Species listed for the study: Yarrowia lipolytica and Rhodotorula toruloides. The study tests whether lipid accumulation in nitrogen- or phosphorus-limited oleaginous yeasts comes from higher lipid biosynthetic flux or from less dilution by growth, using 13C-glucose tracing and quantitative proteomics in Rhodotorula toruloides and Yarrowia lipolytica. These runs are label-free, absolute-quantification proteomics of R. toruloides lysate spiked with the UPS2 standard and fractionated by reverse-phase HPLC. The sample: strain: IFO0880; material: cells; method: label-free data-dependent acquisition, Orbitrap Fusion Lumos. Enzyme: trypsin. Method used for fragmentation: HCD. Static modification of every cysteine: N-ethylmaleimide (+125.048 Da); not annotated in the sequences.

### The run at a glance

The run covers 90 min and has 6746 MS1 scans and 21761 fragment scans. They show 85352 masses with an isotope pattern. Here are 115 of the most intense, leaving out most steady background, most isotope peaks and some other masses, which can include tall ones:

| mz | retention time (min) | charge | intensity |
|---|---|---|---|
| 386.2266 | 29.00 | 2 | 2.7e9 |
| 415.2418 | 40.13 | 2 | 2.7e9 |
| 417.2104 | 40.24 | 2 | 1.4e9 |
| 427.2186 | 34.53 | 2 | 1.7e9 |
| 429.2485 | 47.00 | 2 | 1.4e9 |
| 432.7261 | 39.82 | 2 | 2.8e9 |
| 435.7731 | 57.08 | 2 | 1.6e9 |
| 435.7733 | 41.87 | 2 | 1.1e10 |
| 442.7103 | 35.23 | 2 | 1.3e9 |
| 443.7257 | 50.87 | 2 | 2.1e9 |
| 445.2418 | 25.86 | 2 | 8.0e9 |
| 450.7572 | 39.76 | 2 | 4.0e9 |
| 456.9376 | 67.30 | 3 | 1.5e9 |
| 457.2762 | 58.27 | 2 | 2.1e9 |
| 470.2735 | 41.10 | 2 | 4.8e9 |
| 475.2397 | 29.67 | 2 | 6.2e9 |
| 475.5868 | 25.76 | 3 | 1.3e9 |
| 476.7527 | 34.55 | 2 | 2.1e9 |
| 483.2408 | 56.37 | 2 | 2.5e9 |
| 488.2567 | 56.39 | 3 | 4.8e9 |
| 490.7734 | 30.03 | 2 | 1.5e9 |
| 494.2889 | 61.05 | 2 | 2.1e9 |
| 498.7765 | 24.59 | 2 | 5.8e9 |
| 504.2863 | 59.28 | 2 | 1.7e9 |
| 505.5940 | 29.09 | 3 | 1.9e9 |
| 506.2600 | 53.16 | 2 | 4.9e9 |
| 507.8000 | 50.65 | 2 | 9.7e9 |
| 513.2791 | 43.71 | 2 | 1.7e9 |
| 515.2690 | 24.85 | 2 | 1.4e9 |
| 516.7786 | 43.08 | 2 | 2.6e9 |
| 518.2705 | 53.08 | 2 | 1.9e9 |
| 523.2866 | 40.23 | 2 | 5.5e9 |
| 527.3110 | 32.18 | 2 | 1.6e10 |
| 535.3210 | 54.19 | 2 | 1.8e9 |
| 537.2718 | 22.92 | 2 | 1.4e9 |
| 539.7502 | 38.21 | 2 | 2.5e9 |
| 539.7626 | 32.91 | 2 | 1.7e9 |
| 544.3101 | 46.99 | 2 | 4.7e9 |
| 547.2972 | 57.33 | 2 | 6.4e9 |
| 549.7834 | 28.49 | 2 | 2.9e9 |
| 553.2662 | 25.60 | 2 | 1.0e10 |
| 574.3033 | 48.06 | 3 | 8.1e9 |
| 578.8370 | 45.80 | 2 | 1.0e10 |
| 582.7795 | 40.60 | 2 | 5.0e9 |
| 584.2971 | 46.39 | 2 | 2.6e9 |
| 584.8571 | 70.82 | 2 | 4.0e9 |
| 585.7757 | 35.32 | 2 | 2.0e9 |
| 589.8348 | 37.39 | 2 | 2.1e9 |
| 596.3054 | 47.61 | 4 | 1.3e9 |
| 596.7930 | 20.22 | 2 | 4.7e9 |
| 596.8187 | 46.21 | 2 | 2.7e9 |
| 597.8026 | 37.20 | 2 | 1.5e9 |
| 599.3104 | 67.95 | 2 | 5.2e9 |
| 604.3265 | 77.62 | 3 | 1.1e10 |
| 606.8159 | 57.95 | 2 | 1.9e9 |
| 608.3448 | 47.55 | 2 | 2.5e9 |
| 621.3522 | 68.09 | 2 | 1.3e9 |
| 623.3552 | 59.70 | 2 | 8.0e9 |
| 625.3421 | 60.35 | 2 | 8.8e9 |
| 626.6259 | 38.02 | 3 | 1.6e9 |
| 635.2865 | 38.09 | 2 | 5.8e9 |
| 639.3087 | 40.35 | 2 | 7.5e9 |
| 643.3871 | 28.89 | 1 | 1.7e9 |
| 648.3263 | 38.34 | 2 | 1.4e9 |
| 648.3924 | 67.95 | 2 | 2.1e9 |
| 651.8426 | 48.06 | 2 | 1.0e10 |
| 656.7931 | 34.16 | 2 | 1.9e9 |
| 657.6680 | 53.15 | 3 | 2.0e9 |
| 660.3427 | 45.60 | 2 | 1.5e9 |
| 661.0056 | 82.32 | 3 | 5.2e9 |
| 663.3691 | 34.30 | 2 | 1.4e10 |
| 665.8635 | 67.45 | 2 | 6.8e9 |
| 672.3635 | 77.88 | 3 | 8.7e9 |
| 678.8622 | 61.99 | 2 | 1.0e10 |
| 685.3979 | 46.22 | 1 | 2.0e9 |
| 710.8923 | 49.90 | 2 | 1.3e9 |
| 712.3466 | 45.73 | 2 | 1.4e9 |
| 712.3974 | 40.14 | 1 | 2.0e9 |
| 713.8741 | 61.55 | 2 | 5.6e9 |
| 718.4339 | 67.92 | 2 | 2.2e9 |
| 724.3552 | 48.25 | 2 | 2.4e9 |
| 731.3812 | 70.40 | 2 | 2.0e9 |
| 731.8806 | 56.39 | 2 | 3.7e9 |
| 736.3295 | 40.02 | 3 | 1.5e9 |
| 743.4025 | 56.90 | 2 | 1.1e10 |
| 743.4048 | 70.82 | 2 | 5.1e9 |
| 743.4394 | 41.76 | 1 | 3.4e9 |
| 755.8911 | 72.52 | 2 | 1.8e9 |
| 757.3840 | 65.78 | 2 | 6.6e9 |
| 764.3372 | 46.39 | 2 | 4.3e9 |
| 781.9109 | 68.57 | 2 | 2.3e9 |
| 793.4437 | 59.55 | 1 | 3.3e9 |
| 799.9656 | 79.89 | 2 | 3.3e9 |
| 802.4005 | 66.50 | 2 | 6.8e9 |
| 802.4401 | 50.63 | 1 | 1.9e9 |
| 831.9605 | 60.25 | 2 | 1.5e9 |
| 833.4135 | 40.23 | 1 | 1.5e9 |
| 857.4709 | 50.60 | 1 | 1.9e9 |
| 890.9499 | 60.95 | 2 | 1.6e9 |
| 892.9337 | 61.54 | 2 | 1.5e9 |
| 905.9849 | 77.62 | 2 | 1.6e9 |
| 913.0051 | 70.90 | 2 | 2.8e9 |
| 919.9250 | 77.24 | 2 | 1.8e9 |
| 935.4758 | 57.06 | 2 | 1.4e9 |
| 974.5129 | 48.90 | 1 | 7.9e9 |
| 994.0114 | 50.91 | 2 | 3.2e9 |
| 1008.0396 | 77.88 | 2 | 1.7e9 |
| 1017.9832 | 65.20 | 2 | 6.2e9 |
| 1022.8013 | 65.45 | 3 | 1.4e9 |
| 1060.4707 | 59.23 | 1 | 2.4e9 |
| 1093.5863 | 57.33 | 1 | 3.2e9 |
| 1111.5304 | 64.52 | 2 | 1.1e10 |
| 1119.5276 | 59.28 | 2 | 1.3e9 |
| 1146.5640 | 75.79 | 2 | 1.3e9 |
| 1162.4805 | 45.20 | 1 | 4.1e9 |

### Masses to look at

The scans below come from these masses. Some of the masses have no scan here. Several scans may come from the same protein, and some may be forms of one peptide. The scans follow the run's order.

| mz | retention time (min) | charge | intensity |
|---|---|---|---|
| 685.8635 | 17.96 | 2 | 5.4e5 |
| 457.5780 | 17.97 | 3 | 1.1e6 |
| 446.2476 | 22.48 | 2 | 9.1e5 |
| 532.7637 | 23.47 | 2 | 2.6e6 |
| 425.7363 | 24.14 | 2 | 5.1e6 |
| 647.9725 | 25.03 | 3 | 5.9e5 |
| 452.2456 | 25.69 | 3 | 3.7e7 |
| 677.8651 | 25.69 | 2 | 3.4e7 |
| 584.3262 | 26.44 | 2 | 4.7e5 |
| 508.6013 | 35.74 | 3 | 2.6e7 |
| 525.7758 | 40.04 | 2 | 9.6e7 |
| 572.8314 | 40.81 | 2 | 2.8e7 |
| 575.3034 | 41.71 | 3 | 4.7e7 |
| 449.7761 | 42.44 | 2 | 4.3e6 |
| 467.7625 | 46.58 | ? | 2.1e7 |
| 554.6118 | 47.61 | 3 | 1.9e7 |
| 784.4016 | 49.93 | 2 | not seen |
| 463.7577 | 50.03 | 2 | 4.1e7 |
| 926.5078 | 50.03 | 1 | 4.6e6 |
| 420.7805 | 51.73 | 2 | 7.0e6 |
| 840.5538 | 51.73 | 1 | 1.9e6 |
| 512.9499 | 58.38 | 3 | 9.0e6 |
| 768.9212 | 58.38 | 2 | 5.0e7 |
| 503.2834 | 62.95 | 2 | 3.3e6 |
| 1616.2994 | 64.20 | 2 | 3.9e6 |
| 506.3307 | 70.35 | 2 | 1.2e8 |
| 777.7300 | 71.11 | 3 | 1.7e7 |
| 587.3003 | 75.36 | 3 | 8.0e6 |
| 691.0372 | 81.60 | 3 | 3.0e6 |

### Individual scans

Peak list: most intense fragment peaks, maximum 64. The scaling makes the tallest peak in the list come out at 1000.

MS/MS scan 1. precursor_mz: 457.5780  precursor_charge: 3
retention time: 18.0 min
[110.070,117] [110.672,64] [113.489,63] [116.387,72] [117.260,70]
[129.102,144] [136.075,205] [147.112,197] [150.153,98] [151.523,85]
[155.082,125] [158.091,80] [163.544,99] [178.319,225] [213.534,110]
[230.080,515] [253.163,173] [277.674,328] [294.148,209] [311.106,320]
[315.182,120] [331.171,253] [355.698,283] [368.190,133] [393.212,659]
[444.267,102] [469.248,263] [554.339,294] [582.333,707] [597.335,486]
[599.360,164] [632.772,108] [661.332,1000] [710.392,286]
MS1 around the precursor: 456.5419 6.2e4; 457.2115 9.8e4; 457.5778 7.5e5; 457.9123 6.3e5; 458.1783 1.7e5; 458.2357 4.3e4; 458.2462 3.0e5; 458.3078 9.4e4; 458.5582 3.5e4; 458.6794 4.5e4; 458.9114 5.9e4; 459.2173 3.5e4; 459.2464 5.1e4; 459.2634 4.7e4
Peak annotations: 129.102 (y1-H2O); 147.112 (y1); 155.082 (internal-PG); 158.091 (b3^2); 294.148 (y2); 315.182 (b3); 331.171 (y6^2); 355.698 (b7^2); 368.190 (internal-PAQA); 469.248 (b5); 554.339 (a6); 582.333 (b6); 597.335 (y6-CH4SO); 661.332 (y6); 710.392 (b7)
Ranking: {"GTRPGIQPAQAM(+15.99)K": 0.99}
From: AMP-dependent synthetase/ligase domain-containing protein (AAT19DRAFT_12555, A0A2T0AGK3)

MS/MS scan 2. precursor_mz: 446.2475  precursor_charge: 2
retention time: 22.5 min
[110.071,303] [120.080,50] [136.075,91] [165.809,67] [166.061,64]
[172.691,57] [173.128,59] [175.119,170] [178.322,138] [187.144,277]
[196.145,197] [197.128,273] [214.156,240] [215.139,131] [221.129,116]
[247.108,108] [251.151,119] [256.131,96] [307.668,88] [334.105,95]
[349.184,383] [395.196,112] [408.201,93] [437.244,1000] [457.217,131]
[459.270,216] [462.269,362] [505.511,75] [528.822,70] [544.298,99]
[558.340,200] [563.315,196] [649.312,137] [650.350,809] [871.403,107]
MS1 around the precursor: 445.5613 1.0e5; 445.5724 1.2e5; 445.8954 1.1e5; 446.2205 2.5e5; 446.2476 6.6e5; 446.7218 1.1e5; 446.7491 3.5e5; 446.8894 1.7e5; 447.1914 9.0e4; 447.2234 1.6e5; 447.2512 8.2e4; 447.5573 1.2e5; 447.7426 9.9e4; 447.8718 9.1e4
Peak annotations: 175.119 (y1); 187.144 (internal-TI-CO); 197.128 (internal-TI-H2O); 214.156 (a2); 215.139 (internal-TI); 349.184 (y3); 437.244 (prec-H2O^2); 462.269 (y4); 563.315 (y5); 650.350 (y6)
Ranking: {"QLSTISSR": 0.99}
From: Arf-GAP domain-containing protein (Rt10032_c01g0020, A0A511K6P2)

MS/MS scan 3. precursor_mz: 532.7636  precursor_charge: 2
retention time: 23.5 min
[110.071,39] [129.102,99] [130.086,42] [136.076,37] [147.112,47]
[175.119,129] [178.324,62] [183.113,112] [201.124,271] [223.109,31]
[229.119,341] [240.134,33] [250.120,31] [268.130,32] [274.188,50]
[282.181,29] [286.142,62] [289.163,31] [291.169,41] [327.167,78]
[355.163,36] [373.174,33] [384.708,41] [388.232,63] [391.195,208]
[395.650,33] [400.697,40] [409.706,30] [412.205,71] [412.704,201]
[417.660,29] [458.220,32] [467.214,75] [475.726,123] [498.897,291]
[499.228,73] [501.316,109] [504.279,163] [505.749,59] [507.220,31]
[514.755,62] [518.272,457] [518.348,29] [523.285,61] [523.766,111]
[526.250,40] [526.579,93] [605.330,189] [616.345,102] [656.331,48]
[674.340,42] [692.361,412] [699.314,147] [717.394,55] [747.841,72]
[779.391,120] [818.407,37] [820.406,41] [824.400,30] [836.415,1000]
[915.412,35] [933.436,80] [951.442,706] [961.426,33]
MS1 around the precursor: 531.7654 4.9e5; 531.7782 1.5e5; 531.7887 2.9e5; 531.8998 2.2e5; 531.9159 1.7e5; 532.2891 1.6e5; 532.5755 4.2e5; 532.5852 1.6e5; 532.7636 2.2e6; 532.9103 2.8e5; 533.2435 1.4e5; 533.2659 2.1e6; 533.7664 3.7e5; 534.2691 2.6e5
Peak annotations: 175.119 (y1); 201.124 (a2); 229.119 (b2); 268.130 (b3-H2O); 286.142 (b3); 355.163 (b4-H2O); 373.174 (b4); 391.195 (y3); 409.706 (y8-H2O^2); 467.214 (y9-H2O^2); 504.279 (y4); 523.766 (prec-H2O^2); 605.330 (y5); 656.331 (b7-H2O); 674.340 (b7); 692.361 (y6); 779.391 (y7); 818.407 (y8-H2O); 836.415 (y8); 933.436 (y9-H2O); 951.442 (y9)
Ranking: {"LDGSSTISER": 0.99}
From: Chromatin-remodeling ATPase INO80 (FGENESH: predicted gene_5.318, A0A0K3CEC2)

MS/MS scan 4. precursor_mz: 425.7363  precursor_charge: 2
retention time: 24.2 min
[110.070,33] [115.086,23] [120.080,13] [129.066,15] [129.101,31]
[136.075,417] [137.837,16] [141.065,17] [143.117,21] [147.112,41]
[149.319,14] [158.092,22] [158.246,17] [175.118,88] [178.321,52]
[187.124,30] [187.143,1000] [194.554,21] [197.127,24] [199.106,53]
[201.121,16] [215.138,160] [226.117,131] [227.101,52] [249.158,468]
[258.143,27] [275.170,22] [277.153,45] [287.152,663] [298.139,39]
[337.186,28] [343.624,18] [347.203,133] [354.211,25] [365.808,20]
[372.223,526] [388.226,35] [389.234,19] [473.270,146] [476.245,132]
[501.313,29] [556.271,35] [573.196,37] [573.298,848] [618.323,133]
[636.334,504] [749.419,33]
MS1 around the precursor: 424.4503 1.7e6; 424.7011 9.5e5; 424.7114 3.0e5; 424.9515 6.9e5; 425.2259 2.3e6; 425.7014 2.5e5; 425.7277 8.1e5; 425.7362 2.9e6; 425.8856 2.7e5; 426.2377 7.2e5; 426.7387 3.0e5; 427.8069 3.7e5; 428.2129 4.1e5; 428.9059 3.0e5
Peak annotations: 129.101 (y1-H2O); 136.075 (immonium Y); 147.112 (y1); 187.143 (a2); 197.127 (b2-H2O); 199.106 (internal-TP); 215.138 (b2); 226.117 (internal-PQ); 249.158 (internal-LY-CO); 258.143 (y2-NH3); 275.170 (y2); 277.153 (internal-LY); 354.211 (y3-H2O); 372.223 (y3); 473.270 (y4); 618.323 (y5-H2O); 636.334 (y5); 749.419 (y6)
Ranking: {"TLYTPQK": 0.99}
From: Cullin-1 (AAT19DRAFT_10797, A0A2S9ZY05)

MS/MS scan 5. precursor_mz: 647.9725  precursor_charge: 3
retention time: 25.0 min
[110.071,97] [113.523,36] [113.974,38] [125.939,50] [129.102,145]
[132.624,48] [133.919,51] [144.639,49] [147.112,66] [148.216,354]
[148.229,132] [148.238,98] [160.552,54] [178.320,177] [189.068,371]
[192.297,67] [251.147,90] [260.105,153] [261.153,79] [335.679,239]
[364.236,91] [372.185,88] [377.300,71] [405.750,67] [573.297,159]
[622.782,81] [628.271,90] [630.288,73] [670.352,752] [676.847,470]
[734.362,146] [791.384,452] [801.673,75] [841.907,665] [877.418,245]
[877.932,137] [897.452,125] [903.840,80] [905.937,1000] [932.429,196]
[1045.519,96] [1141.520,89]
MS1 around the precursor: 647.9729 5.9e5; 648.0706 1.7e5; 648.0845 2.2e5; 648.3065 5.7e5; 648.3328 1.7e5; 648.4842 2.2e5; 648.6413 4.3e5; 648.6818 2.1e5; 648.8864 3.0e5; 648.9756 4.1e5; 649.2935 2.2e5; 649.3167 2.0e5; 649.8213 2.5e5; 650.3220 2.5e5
Peak annotations: 129.102 (y1-H2O); 147.112 (y1); 189.068 (b2); 260.105 (b3); 261.153 (y3); 335.679 (y7^2); 372.185 (y4-NH3); 573.297 (y6); 628.271 (b12-NH3^2); 670.352 (y7); 676.847 (y13^2); 734.362 (y14^2); 791.384 (y15^2); 841.907 (y16^2); 877.418 (y17^2); 905.937 (y18^2)
Ranking: {"MGATNDSRPDNLPPSQGGK": 0.99}
From: Arf-GAP domain-containing protein (Rt10032_c01g0020, A0A511K6P2)

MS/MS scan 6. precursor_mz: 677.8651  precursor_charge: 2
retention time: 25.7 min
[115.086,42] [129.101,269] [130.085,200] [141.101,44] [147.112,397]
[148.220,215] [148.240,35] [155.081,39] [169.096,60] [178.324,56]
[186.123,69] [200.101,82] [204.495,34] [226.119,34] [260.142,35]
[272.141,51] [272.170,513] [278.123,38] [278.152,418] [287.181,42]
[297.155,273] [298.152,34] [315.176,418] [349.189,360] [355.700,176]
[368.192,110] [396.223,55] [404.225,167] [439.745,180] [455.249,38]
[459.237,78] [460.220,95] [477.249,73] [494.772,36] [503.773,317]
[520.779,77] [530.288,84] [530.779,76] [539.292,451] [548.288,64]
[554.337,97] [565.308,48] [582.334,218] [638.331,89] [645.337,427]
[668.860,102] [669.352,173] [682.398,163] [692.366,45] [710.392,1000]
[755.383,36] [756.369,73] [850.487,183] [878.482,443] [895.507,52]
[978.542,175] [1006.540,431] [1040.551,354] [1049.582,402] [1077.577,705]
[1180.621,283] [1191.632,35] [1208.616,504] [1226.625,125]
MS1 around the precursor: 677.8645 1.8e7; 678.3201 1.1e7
Relative to scan 1, the neutral mass is about 16.00 Da lighter. The peaks in common include that scan's b3, b6, b7, b7^2 and y1. Shifted by that mass: that scan's y2 to 278.152, y6 to 645.337.
Peak annotations: 129.101 (y1-H2O); 130.085 (y1-NH3); 141.101 (internal-PA-CO); 147.112 (y1); 155.081 (internal-PG); 169.096 (internal-PA); 200.101 (internal-AQ); 226.119 (internal-QP); 260.142 (y2-H2O); 278.152 (y2); 287.181 (a3); 297.155 (internal-QPA); 298.152 (b3-NH3); 315.176 (b3); 349.189 (y3); 355.700 (b7^2); 368.192 (internal-PAQA); 396.223 (internal-PGIQ); 404.225 (b8^2); 439.745 (b9^2); 459.237 (y4-H2O); 460.220 (y4-NH3); 477.249 (y4); 494.772 (b10-H2O^2); 503.773 (b10^2); 520.779 (y10^2); 530.288 (b11-H2O^2); 530.779 (b11-NH3^2); 539.292 (b11^2); 548.288 (y5); 554.337 (a6); 565.308 (b6-NH3); 582.334 (b6); 645.337 (y6); 668.860 (prec-H2O^2); 669.352 (prec-NH3^2); 682.398 (a7); 710.392 (b7); 756.369 (y7-NH3); 850.487 (a9); 878.482 (b9); 978.542 (a10); 1006.540 (b10); 1040.551 (y10); 1049.582 (a11); 1077.577 (b11); 1180.621 (a12); 1208.616 (b12)
Ranking: {"GTRPGIQPAQAMK": 0.99}
From: AMP-dependent synthetase/ligase domain-containing protein (AAT19DRAFT_12555, A0A2T0AGK3)

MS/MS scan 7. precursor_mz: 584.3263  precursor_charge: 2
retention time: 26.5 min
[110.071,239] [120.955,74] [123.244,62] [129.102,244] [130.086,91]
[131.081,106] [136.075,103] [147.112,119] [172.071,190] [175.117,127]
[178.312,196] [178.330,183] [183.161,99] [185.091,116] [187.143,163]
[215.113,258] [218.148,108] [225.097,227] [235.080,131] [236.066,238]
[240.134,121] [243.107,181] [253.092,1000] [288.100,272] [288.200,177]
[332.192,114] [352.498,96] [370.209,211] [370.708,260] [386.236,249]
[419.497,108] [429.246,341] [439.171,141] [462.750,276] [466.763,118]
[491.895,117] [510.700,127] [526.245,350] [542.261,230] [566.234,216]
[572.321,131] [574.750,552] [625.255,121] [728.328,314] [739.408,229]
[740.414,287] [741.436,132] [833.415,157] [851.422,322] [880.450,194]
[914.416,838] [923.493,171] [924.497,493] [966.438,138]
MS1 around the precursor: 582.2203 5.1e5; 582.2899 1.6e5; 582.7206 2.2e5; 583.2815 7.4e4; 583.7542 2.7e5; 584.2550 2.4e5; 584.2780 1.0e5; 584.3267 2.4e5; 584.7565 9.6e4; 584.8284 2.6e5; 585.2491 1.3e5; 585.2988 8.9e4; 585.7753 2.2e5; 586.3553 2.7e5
Peak annotations: none made
Ranking: unassigned

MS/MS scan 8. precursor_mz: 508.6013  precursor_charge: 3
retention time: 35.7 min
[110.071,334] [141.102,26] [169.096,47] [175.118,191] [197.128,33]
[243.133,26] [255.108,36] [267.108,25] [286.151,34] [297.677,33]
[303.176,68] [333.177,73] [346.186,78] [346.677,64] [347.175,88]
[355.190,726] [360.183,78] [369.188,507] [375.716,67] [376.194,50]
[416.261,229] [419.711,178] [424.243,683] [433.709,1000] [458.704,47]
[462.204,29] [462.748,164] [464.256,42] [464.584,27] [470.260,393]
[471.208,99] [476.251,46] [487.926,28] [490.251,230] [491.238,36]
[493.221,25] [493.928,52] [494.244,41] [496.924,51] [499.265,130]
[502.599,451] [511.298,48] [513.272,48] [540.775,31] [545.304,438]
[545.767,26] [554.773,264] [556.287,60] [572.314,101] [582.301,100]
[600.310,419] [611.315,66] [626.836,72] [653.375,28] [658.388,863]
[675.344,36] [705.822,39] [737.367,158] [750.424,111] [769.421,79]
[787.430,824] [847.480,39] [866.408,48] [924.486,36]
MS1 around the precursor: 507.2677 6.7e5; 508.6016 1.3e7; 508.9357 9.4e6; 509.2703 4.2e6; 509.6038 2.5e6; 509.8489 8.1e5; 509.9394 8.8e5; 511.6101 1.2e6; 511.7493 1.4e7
Peak annotations: 110.071 (immonium H); 175.118 (y1); 243.133 (internal-EL); 255.108 (b2-NH3); 267.108 (internal-HE); 286.151 (y2-NH3); 303.176 (y2); 360.183 (b6-H2O^2); 369.188 (b6^2); 416.261 (y3); 433.709 (b7^2); 462.748 (y7^2); 470.260 (y11^3); 490.251 (b8^2); 499.265 (b4); 502.599 (prec-H2O^3); 513.272 (y8^2); 545.304 (y4); 545.767 (b9-H2O^2); 554.773 (b9^2); 572.314 (a5); 582.301 (b5-H2O); 600.310 (b5); 611.315 (b10^2); 626.836 (y10^2); 658.388 (y5); 675.344 (b11^2); 737.367 (b6); 769.421 (y6-H2O); 787.430 (y6); 866.408 (b7); 924.486 (y7)
Ranking: {"DRLNTHELELQR": 0.99}
From: Spindle assembly checkpoint component MAD1 (FGENESH: predicted gene_3.412, A0A0K3CC21)

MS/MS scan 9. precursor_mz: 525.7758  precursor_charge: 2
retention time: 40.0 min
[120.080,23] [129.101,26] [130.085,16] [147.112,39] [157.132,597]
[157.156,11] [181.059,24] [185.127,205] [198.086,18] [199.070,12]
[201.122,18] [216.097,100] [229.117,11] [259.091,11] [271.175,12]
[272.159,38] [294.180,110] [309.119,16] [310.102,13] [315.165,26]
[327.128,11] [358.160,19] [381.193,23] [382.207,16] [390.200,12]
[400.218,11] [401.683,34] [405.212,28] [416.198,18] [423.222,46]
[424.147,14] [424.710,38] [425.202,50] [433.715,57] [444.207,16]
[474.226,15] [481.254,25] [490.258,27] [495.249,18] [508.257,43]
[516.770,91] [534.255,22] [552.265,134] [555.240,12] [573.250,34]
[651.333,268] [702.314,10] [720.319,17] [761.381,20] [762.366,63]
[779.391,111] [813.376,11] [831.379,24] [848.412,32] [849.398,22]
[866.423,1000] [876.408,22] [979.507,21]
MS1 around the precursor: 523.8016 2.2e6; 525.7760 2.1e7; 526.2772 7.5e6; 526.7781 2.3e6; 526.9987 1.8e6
Peak annotations: 120.080 (immonium F); 129.101 (y1-H2O); 130.085 (y1-NH3); 147.112 (y1); 157.132 (a2); 185.127 (b2); 198.086 (internal-SQ-H2O); 201.122 (internal-LS); 216.097 (internal-SQ); 229.117 (internal-VE); 259.091 (internal-EE); 272.159 (b3); 294.180 (y2); 315.165 (internal-SQV); 358.160 (internal-VEE); 381.193 (y6-H2O^2); 382.207 (b4-H2O); 390.200 (y6^2); 400.218 (b4); 405.212 (y3-H2O); 423.222 (y3); 424.710 (y7-H2O^2); 425.202 (y7-NH3^2); 433.715 (y7^2); 444.207 (internal-SQVE); 481.254 (y8-H2O^2); 490.258 (y8^2); 516.770 (prec-H2O^2); 534.255 (y4-H2O); 552.265 (y4); 651.333 (y5); 761.381 (y6-H2O); 762.366 (y6-NH3); 779.391 (y6); 848.412 (y7-H2O); 849.398 (y7-NH3); 866.423 (y7); 979.507 (y8)
Ranking: {"ALSQVEEFK": 0.99}
From: Spindle assembly checkpoint component MAD1 (FGENESH: predicted gene_3.412, A0A0K3CC21)

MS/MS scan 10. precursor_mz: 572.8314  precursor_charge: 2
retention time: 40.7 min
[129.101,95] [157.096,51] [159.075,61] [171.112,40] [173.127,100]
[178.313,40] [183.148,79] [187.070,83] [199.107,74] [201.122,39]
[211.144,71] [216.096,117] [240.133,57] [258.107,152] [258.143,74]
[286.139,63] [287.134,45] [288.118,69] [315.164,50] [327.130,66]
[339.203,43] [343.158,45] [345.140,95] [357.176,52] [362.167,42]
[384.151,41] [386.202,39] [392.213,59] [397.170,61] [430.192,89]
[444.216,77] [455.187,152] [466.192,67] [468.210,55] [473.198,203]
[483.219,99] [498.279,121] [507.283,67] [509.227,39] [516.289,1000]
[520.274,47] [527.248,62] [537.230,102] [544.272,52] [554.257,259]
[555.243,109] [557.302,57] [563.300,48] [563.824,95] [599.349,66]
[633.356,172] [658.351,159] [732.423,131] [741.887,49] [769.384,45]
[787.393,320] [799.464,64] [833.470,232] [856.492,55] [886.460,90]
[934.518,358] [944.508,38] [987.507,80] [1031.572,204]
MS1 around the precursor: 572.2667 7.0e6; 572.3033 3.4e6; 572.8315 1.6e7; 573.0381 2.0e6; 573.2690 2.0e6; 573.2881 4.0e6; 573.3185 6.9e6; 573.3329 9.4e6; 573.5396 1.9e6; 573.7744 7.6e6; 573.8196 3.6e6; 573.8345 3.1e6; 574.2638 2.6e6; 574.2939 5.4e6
Peak annotations: 129.101 (y1-H2O); 183.148 (a2); 211.144 (b2); 287.134 (internal-QGT); 392.213 (y4); 507.283 (y10-H2O^2); 516.289 (y10^2); 520.274 (y5); 563.824 (prec-H2O^2); 633.356 (y6); 732.423 (y7); 833.470 (y8); 934.518 (y9); 1031.572 (y10)
Ranking: {"IPTTVLQGTSK": 0.99}
From: Helicase C-terminal domain-containing protein (AAT19DRAFT_11718, A0A2S9ZWD9)

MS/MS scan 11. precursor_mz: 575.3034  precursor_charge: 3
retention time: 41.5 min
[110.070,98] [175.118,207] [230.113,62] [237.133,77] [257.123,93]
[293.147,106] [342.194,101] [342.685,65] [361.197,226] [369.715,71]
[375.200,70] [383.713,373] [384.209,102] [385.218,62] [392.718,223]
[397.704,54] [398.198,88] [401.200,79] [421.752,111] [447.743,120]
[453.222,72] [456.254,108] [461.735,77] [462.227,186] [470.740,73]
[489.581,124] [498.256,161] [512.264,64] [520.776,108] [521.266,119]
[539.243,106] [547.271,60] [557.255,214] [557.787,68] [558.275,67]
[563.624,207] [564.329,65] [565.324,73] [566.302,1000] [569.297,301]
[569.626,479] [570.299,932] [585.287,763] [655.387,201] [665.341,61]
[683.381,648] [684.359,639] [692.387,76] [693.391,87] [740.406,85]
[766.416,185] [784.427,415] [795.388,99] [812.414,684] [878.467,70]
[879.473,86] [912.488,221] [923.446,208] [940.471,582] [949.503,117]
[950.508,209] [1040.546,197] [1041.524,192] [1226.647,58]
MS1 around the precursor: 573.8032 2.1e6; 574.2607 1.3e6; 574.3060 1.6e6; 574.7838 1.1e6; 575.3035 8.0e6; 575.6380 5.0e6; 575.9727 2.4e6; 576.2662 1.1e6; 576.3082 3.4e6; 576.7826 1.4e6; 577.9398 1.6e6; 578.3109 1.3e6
Peak annotations: 110.070 (immonium H); 175.118 (y1); 230.113 (internal-TQ); 257.123 (internal-QQ); 293.147 (y4^2); 342.194 (b6^2); 342.685 (y5^2); 361.197 (y2); 383.713 (b7-H2O^2); 384.209 (b7-NH3^2); 385.218 (b3); 392.718 (b7^2); 397.704 (y6-H2O^2); 398.198 (y6-NH3^2); 447.743 (b8-H2O^2); 456.254 (b4); 461.735 (y7-H2O^2); 462.227 (y7-NH3^2); 470.740 (y7^2); 498.256 (y3); 512.264 (b9-NH3^2); 520.776 (b9^2); 521.266 (y8^2); 569.297 (prec-H2O^3); 569.626 (prec-NH3^3); 570.299 (b5); 585.287 (y4); 655.387 (a6); 683.381 (b6); 684.359 (y5); 766.416 (b7-H2O); 784.427 (b7); 795.388 (y6-NH3); 812.414 (y6); 912.488 (b8); 923.446 (y7-NH3); 940.471 (y7); 1040.546 (b9); 1041.524 (y8); 1226.647 (b11)
Ranking: {"REVANLTQQVSHWR": 0.99}
From: Spindle assembly checkpoint component MAD1 (FGENESH: predicted gene_3.412, A0A0K3CC21)

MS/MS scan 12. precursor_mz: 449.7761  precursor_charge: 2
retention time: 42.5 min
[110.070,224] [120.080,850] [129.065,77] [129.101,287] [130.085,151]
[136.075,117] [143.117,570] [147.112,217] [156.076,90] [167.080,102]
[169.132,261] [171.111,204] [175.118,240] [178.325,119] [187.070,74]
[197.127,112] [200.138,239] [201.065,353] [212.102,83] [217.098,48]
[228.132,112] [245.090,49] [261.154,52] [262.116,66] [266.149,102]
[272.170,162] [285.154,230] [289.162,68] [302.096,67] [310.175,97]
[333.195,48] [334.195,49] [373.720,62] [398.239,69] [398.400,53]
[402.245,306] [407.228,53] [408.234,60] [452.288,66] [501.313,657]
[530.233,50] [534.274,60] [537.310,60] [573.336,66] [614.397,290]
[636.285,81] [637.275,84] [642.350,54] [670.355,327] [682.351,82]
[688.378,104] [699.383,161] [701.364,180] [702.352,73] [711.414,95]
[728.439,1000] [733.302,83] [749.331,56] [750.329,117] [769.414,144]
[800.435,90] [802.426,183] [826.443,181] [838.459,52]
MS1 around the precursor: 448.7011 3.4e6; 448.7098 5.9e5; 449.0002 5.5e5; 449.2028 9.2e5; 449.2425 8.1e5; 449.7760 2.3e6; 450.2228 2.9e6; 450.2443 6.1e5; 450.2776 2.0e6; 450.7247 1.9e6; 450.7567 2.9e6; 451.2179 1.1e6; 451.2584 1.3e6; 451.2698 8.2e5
Peak annotations: 143.117 (a2); 171.111 (b2); 175.118 (y1); 285.154 (b3); 289.162 (y2); 398.239 (b4); 402.245 (y3); 501.313 (y4); 614.397 (y5); 711.414 (y6-NH3); 728.439 (y6)
Ranking: {"AVNIVLNR": 0.99}
From: Putative ribonuclease III (FGENESH: predicted gene_8.154, A0A0K3CHL5)

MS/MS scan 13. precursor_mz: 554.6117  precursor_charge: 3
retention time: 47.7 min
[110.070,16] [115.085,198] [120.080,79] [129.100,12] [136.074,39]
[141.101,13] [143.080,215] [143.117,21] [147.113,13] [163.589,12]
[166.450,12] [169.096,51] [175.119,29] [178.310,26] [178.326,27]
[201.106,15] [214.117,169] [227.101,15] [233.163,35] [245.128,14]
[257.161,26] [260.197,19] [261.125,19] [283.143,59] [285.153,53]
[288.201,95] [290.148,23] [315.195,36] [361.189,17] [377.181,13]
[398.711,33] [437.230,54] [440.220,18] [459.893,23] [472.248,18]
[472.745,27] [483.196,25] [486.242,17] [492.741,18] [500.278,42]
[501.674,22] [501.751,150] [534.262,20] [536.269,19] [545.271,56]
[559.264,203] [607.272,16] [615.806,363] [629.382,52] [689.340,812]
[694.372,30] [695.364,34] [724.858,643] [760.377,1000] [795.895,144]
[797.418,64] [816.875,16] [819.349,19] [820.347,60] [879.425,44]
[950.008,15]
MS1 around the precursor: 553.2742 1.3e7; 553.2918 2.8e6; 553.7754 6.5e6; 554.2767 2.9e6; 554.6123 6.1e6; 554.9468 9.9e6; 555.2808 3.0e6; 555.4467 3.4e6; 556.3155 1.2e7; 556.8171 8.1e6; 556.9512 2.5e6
Peak annotations: 115.085 (a2); 120.080 (immonium F); 143.080 (b2); 175.119 (y1); 214.117 (b3); 257.161 (a4); 285.153 (b4); 290.148 (internal-AAF); 315.195 (y5^2); 361.189 (internal-AAAF); 437.230 (y7^2); 492.741 (y8-H2O^2); 501.751 (y8^2); 559.264 (y9^2); 615.806 (y10^2); 629.382 (y5); 689.340 (y11^2); 724.858 (y12^2); 760.377 (y13^2); 795.895 (y14^2)
Ranking: {"AAAAFIDEEDIANRR": 0.99}
From: Chromatin-remodeling ATPase INO80 (FGENESH: predicted gene_5.318, A0A0K3CEC2)

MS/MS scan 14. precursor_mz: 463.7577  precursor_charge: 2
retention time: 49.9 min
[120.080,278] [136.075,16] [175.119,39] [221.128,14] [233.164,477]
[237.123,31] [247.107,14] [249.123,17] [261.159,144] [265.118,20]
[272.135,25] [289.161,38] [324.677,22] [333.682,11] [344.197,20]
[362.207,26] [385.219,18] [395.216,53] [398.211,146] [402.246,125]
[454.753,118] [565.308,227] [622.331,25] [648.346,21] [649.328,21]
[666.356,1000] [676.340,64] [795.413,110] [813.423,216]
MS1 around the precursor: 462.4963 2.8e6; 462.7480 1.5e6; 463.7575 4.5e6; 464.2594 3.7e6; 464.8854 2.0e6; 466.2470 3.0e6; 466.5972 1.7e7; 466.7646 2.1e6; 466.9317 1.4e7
Peak annotations: 120.080 (immonium F); 136.075 (immonium Y); 175.119 (y1); 221.128 (internal-FT-CO); 233.164 (a2); 237.123 (internal-TY-CO); 247.107 (internal-TY-H2O); 249.123 (internal-FT); 261.159 (b2); 265.118 (internal-TY); 272.135 (y2-NH3); 289.161 (y2); 324.677 (y5-H2O^2); 333.682 (y5^2); 344.197 (b3-H2O); 362.207 (b3); 385.219 (y3-NH3); 398.211 (y6-H2O^2); 402.246 (y3); 454.753 (prec-H2O^2); 565.308 (y4); 648.346 (y5-H2O); 649.328 (y5-NH3); 666.356 (y5); 795.413 (y6-H2O); 813.423 (y6)
Ranking: {"LFTYLNR": 0.99}
From: Cullin-1 (AAT19DRAFT_10797, A0A2S9ZY05)

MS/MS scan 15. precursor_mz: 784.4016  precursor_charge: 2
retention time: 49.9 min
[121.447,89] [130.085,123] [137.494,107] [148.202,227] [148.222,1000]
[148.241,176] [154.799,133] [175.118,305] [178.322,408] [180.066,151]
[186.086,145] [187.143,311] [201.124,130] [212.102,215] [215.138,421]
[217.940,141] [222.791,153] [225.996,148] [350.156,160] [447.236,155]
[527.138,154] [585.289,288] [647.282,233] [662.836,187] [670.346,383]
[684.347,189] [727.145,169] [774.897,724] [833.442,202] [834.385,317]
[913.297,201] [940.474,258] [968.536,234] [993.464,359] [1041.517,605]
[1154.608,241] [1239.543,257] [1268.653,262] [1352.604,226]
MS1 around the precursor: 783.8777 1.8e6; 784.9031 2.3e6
Compared with scan 11, the neutral mass is about 156.10 Da lighter. The peaks in common include scan 11's y1, y4, y5, y7 and y8.
Peak annotations: 175.118 (y1); 201.124 (a2); 585.289 (y4); 670.346 (y11^2); 684.347 (y5); 940.474 (y7); 1041.517 (y8); 1154.608 (y9); 1268.653 (y10)
Ranking: {"EVANLTQQVSHWR": 0.99}
From: Spindle assembly checkpoint component MAD1 (FGENESH: predicted gene_3.412, A0A0K3CC21)

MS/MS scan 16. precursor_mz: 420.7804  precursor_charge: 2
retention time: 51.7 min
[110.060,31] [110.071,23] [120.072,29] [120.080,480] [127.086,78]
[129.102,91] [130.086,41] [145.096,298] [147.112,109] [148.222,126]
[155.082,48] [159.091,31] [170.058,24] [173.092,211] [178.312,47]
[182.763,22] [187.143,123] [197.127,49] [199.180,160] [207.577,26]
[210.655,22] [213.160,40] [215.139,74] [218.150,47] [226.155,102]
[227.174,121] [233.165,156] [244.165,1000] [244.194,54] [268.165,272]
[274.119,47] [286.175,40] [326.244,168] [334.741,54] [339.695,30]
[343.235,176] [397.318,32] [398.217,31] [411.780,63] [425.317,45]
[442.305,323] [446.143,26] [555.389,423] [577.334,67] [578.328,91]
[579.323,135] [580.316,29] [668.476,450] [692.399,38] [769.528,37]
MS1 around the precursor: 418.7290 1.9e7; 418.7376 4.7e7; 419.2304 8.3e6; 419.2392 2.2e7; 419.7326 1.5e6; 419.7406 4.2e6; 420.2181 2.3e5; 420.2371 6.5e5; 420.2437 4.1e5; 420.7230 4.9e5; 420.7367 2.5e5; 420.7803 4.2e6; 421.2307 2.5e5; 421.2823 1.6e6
Peak annotations: 129.102 (y1-H2O); 130.086 (y1-NH3); 145.096 (a2); 147.112 (y1); 155.082 (b2-H2O); 173.092 (b2); 187.143 (internal-TL-CO); 197.127 (internal-VP); 199.180 (internal-LI-CO); 213.160 (internal-IV); 215.139 (internal-TL); 226.155 (y2-H2O); 227.174 (internal-LI); 244.165 (y2); 268.165 (b3-H2O); 286.175 (b3); 326.244 (internal-LIV); 334.741 (y6^2); 343.235 (y3); 411.780 (prec-H2O^2); 425.317 (internal-LIVV); 442.305 (y4); 555.389 (y5); 668.476 (y6); 769.528 (y7)
Ranking: {"ATLIVVPK": 0.99}
From: Helicase C-terminal domain-containing protein (AAT19DRAFT_11718, A0A2S9ZWD9)

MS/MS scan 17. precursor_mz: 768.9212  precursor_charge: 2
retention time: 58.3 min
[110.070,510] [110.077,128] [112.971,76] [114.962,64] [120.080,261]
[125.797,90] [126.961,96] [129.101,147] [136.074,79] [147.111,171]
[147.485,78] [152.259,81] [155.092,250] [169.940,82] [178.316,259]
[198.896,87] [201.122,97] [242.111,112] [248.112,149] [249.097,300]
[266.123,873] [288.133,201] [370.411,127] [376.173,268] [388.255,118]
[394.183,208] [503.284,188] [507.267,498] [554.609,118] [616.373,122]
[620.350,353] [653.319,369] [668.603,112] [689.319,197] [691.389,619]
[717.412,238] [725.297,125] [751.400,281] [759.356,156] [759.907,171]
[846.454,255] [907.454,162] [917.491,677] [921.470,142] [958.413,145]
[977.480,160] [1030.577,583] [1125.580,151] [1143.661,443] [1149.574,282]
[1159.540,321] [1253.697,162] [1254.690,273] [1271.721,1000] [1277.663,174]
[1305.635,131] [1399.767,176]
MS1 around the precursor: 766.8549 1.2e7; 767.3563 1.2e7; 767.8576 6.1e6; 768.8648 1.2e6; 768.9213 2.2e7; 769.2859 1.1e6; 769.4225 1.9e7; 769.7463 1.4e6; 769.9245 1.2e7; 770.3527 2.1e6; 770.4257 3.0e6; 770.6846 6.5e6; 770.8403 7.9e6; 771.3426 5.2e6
Peak annotations: 110.070 (immonium H); 129.101 (y1-H2O); 147.111 (y1); 248.112 (b2-H2O); 249.097 (b2-NH3); 266.123 (b2); 376.173 (b3-H2O); 388.255 (y3); 394.183 (b3); 503.284 (y4); 507.267 (b4); 616.373 (y5); 620.350 (b5); 691.389 (b6); 717.412 (y6); 759.907 (prec-H2O^2); 846.454 (y7); 917.491 (y8); 921.470 (b8); 1030.577 (y9); 1143.661 (y10); 1149.574 (b10); 1253.697 (y11-H2O); 1254.690 (y11-NH3); 1271.721 (y11); 1399.767 (y12)
Ranking: {"HQQLIAETIDQLK": 0.99}
From: Cullin-1 (AAT19DRAFT_10797, A0A2S9ZY05)

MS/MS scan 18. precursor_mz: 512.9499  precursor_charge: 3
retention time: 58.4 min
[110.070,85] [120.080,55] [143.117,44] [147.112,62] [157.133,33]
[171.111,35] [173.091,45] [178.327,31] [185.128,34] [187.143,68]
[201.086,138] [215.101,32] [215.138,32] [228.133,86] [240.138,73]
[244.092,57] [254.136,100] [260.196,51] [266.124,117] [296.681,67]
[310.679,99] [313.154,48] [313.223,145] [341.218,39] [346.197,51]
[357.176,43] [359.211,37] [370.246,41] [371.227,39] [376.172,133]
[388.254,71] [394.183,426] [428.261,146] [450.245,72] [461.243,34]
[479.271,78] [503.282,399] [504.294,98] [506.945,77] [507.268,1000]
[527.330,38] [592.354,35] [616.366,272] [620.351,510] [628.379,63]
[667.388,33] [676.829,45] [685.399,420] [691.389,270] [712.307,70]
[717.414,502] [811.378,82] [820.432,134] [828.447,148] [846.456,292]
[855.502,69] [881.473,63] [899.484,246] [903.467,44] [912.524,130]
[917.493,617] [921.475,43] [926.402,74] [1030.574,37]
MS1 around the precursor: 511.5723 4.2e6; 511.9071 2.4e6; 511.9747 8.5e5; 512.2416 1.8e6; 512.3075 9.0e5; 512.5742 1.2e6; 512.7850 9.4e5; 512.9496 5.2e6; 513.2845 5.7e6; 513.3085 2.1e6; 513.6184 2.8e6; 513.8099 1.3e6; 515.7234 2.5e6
The same neutral mass as scan 17, in a different charge state and at about the same time. The peaks in common include that scan's y1, y3, y4, y5, y6, y7, y8 and y9.
Peak annotations: 110.070 (immonium H); 147.112 (y1); 157.133 (internal-IA-CO); 173.091 (internal-AE-CO); 185.128 (internal-IA); 187.143 (internal-TI-CO); 201.086 (internal-AE); 215.138 (internal-TI); 244.092 (internal-DQ); 254.136 (b4^2); 260.196 (y2); 266.124 (b2); 310.679 (b5^2); 346.197 (b6^2); 357.176 (internal-IDQ); 359.211 (y6^2); 370.246 (y3-H2O); 371.227 (y3-NH3); 376.172 (b3-H2O); 388.254 (y3); 394.183 (b3); 450.245 (y8-H2O^2); 461.243 (b8^2); 479.271 (a4); 503.282 (y4); 506.945 (prec-H2O^3); 507.268 (b4); 592.354 (a5); 616.366 (y5); 620.351 (b5); 691.389 (b6); 717.414 (y6); 820.432 (b7); 828.447 (y7-H2O); 846.456 (y7); 899.484 (y8-H2O); 903.467 (b8-H2O); 917.493 (y8); 921.475 (b8); 1030.574 (y9)
Ranking: {"HQQLIAETIDQLK": 0.99}
From: Cullin-1 (AAT19DRAFT_10797, A0A2S9ZY05)

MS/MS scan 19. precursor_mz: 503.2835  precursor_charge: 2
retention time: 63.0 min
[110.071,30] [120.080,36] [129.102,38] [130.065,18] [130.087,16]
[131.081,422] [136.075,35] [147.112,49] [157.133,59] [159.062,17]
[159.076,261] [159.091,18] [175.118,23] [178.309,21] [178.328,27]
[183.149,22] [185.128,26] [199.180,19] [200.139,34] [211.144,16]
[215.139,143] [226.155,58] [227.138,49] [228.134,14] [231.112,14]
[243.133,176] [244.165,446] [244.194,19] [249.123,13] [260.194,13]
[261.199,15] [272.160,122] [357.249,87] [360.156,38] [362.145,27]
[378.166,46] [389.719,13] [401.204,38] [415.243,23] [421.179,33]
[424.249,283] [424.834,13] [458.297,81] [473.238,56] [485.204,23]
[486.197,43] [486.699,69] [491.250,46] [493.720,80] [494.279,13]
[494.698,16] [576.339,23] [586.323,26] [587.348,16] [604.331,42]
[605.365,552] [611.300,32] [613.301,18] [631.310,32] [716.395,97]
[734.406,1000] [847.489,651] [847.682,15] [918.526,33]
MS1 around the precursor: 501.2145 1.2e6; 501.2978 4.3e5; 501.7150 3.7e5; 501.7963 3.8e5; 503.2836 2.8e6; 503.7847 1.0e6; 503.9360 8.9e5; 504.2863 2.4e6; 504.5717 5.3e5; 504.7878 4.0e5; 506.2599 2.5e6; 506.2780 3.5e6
Peak annotations: 120.080 (immonium F); 129.102 (y1-H2O); 130.087 (y1-NH3); 131.081 (a2); 147.112 (y1); 157.133 (internal-AI-CO); 159.076 (b2); 183.149 (internal-LP-CO); 185.128 (internal-AI); 211.144 (internal-LP); 215.139 (internal-TL); 226.155 (y2-H2O); 227.138 (y2-NH3); 231.112 (internal-FT-H2O); 243.133 (internal-IE); 244.165 (y2); 249.123 (internal-FT); 272.160 (b3); 357.249 (y3); 360.156 (internal-EFT-H2O); 378.166 (internal-EFT); 401.204 (b4); 415.243 (y7-H2O^2); 424.249 (y7^2); 458.297 (y4); 491.250 (internal-IEFT); 494.279 (prec-H2O^2); 587.348 (y5-H2O); 605.365 (y5); 631.310 (b6-H2O); 716.395 (y6-H2O); 734.406 (y6); 847.489 (y7); 918.526 (y8)
Ranking: {"SAIEFTLPK": 0.99}
From: Chromatin-remodeling ATPase INO80 (FGENESH: predicted gene_5.318, A0A0K3CEC2)

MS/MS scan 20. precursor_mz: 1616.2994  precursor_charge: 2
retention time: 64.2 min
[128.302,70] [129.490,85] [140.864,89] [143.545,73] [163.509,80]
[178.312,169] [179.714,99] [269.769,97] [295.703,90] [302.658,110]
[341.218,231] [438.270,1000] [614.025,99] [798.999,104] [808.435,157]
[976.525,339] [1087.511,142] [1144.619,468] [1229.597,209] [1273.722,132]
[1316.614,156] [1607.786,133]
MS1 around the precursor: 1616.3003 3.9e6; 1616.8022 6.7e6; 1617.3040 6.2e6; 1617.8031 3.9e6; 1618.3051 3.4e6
Peak annotations: 341.218 (y3); 438.270 (y4); 808.435 (y8); 976.525 (y10); 1087.511 (b11); 1144.619 (y12); 1229.597 (b13); 1316.614 (b14); 1607.786 (prec-NH3^2)
Ranking: {"LLDGPEGANGYAASPIASSSTQPAPAPMAAPPPK": 0.60}
From: Chromatin-remodeling ATPase INO80 (FGENESH: predicted gene_5.318, A0A0K3CEC2), if the peptide is right

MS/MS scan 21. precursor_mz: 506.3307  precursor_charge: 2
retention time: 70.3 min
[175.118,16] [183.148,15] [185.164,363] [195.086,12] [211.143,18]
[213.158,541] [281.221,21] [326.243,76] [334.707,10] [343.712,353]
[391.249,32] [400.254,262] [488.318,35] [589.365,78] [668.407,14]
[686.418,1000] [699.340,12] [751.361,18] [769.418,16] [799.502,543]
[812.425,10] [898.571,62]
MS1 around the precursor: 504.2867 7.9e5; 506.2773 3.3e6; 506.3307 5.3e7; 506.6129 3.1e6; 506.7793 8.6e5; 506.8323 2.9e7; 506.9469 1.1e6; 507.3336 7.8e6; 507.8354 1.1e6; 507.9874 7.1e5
Peak annotations: 175.118 (y1); 183.148 (internal-LP-CO); 185.164 (a2); 211.143 (internal-LP); 213.158 (b2); 326.243 (b3); 334.707 (y6-H2O^2); 343.712 (y6^2); 391.249 (y7-H2O^2); 400.254 (y7^2); 488.318 (y4); 589.365 (y5); 668.407 (y6-H2O); 686.418 (y6); 799.502 (y7); 898.571 (y8)
Ranking: {"IVLPTSIIR": 0.99}
From: biotin synthase (RHTO0S_03e03840g, A0A061ALU0)

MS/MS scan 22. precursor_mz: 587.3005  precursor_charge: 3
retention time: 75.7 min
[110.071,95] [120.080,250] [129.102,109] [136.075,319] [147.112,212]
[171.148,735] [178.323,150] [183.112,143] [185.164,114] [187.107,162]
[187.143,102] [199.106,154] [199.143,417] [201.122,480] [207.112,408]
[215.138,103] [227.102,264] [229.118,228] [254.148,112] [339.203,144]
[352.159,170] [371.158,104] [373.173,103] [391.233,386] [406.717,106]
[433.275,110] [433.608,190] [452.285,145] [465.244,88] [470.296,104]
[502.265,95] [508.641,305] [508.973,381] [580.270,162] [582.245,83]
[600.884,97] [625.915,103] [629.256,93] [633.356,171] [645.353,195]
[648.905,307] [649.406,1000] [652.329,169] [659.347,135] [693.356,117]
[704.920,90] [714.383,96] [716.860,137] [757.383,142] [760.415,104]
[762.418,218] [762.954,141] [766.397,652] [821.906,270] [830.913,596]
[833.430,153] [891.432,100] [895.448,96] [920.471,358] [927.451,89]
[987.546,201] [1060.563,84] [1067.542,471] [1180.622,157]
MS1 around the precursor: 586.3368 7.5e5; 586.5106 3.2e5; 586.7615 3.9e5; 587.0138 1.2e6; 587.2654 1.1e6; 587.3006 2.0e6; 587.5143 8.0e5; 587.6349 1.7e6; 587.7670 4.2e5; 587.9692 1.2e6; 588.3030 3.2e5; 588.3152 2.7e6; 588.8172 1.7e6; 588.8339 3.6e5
Peak annotations: 110.071 (immonium H); 120.080 (immonium F); 129.102 (y1-H2O); 147.112 (y1); 199.106 (internal-EP-CO); 201.122 (a2); 227.102 (internal-EP); 229.118 (b2); 352.159 (internal-VDH); 391.233 (y3); 465.244 (internal-VDHI); 502.265 (y4-H2O); 580.270 (b5); 633.356 (y5); 659.347 (y11^2); 693.356 (b6); 716.860 (y12^2); 757.383 (y13-H2O^2); 766.397 (y13^2); 821.906 (y14-H2O^2); 830.913 (y14^2); 833.430 (y7); 920.471 (y8); 927.451 (b8); 1067.542 (y9); 1180.622 (y10)
Ranking: {"VEVDHIFSAEIEPFK": 0.99}
From: Helicase C-terminal domain-containing protein (AAT19DRAFT_11718, A0A2S9ZWD9)

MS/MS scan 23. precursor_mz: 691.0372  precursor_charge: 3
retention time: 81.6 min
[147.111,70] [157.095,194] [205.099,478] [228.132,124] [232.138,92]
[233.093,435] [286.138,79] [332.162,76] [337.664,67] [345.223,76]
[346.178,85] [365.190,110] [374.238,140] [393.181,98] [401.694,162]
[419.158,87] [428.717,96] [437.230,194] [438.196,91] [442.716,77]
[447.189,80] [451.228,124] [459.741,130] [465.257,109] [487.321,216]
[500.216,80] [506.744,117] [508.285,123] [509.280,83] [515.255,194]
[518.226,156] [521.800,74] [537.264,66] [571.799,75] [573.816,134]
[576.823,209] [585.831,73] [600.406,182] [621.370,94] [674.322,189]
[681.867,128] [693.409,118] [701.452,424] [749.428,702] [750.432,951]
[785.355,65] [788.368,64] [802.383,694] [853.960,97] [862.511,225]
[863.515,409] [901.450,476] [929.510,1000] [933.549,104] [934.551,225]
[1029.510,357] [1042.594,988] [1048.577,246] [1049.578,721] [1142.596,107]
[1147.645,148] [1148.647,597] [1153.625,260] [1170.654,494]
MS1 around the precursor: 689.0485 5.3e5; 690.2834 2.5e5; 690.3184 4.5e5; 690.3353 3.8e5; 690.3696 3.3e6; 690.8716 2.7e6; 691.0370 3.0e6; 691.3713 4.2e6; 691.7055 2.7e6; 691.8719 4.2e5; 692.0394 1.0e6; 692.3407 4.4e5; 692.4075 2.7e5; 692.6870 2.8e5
Peak annotations: 147.111 (y1); 228.132 (b2); 337.664 (b6^2); 365.190 (b3); 374.238 (y3); 393.181 (b7-NH3^2); 401.694 (b7^2); 438.196 (internal-PPDQ); 442.716 (b8-NH3^2); 451.228 (b8^2); 465.257 (y7^2); 487.321 (y4); 506.744 (b9-NH3^2); 515.255 (b9^2); 521.800 (y8^2); 537.264 (internal-PPDQV); 571.799 (b10^2); 576.823 (y9-H2O^2); 585.831 (y9^2); 600.406 (y5); 674.322 (b6); 701.452 (y6); 785.355 (b7-NH3); 802.383 (b7); 853.960 (y14^2); 901.450 (b8); 929.510 (y7); 1029.510 (b9); 1042.594 (y8); 1142.596 (b10); 1153.625 (y9-NH3); 1170.654 (y9)
Ranking: {"LNHPPDQVQLCTLLNIK": 0.99}
From: biotin synthase (RHTO0S_03e03840g, A0A061ALU0)
Likely interfering peptide: TMVDAIGALYLGR, charge 2, m/z 690.37; its peaks: 232.138 (y2); 233.093 (b2); 332.162 (b3); 345.223 (y3); 447.189 (b4); 508.285 (y4); 518.226 (b5); 621.370 (y5); 749.428 (y7); 862.511 (y8); 933.549 (y9); 1048.577 (y10); 1147.645 (y11)

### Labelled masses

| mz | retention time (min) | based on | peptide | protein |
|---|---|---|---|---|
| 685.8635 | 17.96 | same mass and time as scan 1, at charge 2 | GTRPGIQPAQAM(+15.99)K | AMP-dependent synthetase/ligase domain-containing protein (A0A2T0AGK3) |
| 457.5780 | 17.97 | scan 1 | GTRPGIQPAQAM(+15.99)K | AMP-dependent synthetase/ligase domain-containing protein (A0A2T0AGK3) |
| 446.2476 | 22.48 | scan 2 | QLSTISSR | Arf-GAP domain-containing protein (A0A511K6P2) |
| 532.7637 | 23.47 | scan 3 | LDGSSTISER | Chromatin-remodeling ATPase INO80 (A0A0K3CEC2) |
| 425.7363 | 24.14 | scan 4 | TLYTPQK | Cullin-1 (A0A2S9ZY05) |
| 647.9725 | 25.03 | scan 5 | MGATNDSRPDNLPPSQGGK | Arf-GAP domain-containing protein (A0A511K6P2) |
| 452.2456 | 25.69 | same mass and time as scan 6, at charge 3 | GTRPGIQPAQAMK | AMP-dependent synthetase/ligase domain-containing protein (A0A2T0AGK3) |
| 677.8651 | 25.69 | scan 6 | GTRPGIQPAQAMK | AMP-dependent synthetase/ligase domain-containing protein (A0A2T0AGK3) |
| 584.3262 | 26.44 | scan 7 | unassigned | - |
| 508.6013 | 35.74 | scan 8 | DRLNTHELELQR | Spindle assembly checkpoint component MAD1 (A0A0K3CC21) |
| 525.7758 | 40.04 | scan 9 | ALSQVEEFK | Spindle assembly checkpoint component MAD1 (A0A0K3CC21) |
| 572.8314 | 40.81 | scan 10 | IPTTVLQGTSK | Helicase C-terminal domain-containing protein (A0A2S9ZWD9) |
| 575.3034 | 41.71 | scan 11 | REVANLTQQVSHWR | Spindle assembly checkpoint component MAD1 (A0A0K3CC21) |
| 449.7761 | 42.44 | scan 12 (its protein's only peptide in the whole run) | AVNIVLNR | Putative ribonuclease III (A0A0K3CHL5) (rests on one peptide) |
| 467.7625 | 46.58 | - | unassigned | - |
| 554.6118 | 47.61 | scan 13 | AAAAFIDEEDIANRR | Chromatin-remodeling ATPase INO80 (A0A0K3CEC2) |
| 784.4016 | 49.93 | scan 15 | EVANLTQQVSHWR | Spindle assembly checkpoint component MAD1 (A0A0K3CC21) |
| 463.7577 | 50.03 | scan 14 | LFTYLNR | Cullin-1 (A0A2S9ZY05) |
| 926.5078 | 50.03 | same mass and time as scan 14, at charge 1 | LFTYLNR | Cullin-1 (A0A2S9ZY05) |
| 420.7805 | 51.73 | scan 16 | ATLIVVPK | Helicase C-terminal domain-containing protein (A0A2S9ZWD9) |
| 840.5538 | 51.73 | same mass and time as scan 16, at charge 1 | ATLIVVPK | Helicase C-terminal domain-containing protein (A0A2S9ZWD9) |
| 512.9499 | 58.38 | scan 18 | HQQLIAETIDQLK | Cullin-1 (A0A2S9ZY05) |
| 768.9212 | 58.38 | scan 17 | HQQLIAETIDQLK | Cullin-1 (A0A2S9ZY05) |
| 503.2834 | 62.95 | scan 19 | SAIEFTLPK | Chromatin-remodeling ATPase INO80 (A0A0K3CEC2) |
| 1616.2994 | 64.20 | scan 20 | LLDGPEGANGYAASPIASSSTQPAPAPMAAPPPK (uncertain) | Chromatin-remodeling ATPase INO80 (A0A0K3CEC2), if the peptide is right |
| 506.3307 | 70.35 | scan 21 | IVLPTSIIR | biotin synthase (A0A061ALU0) |
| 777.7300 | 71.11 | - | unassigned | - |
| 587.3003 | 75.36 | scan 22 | VEVDHIFSAEIEPFK | Helicase C-terminal domain-containing protein (A0A2S9ZWD9) |
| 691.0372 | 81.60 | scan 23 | LNHPPDQVQLCTLLNIK | biotin synthase (A0A061ALU0) |

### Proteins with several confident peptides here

- Scans 2 and 5: 2 peptides of Arf-GAP domain-containing protein (Rt10032_c01g0020, A0A511K6P2). These scans cover residues 509-527 and 607-614 of its 782 residues.
- Scans 3, 13 and 19: 3 peptides of Chromatin-remodeling ATPase INO80 (FGENESH: predicted gene_5.318, A0A0K3CEC2). These scans cover residues 47-61, 1013-1021 and 1309-1318 of its 1591 residues. Scan 20 may belong here too.
- Scans 4, 14, 17 and 18: 3 peptides of Cullin-1 (AAT19DRAFT_10797, A0A2S9ZY05). These scans cover residues 131-137, 637-643 and 760-772 of its 809 residues.
- Scans 8, 9, 11 and 15: 4 peptides of Spindle assembly checkpoint component MAD1 (FGENESH: predicted gene_3.412, A0A0K3CC21). These scans cover residues 128-136, 406-417 and 506-519 of its 802 residues.
- Scans 10, 16 and 22: 3 peptides of Helicase C-terminal domain-containing protein (AAT19DRAFT_11718, A0A2S9ZWD9). These scans cover residues 100-114, 1193-1200 and 1856-1866 of its 2424 residues.
- Scans 21 and 23: 2 peptides of biotin synthase (RHTO0S_03e03840g, A0A061ALU0). These scans cover residues 78-94 and 301-309 of its 410 residues.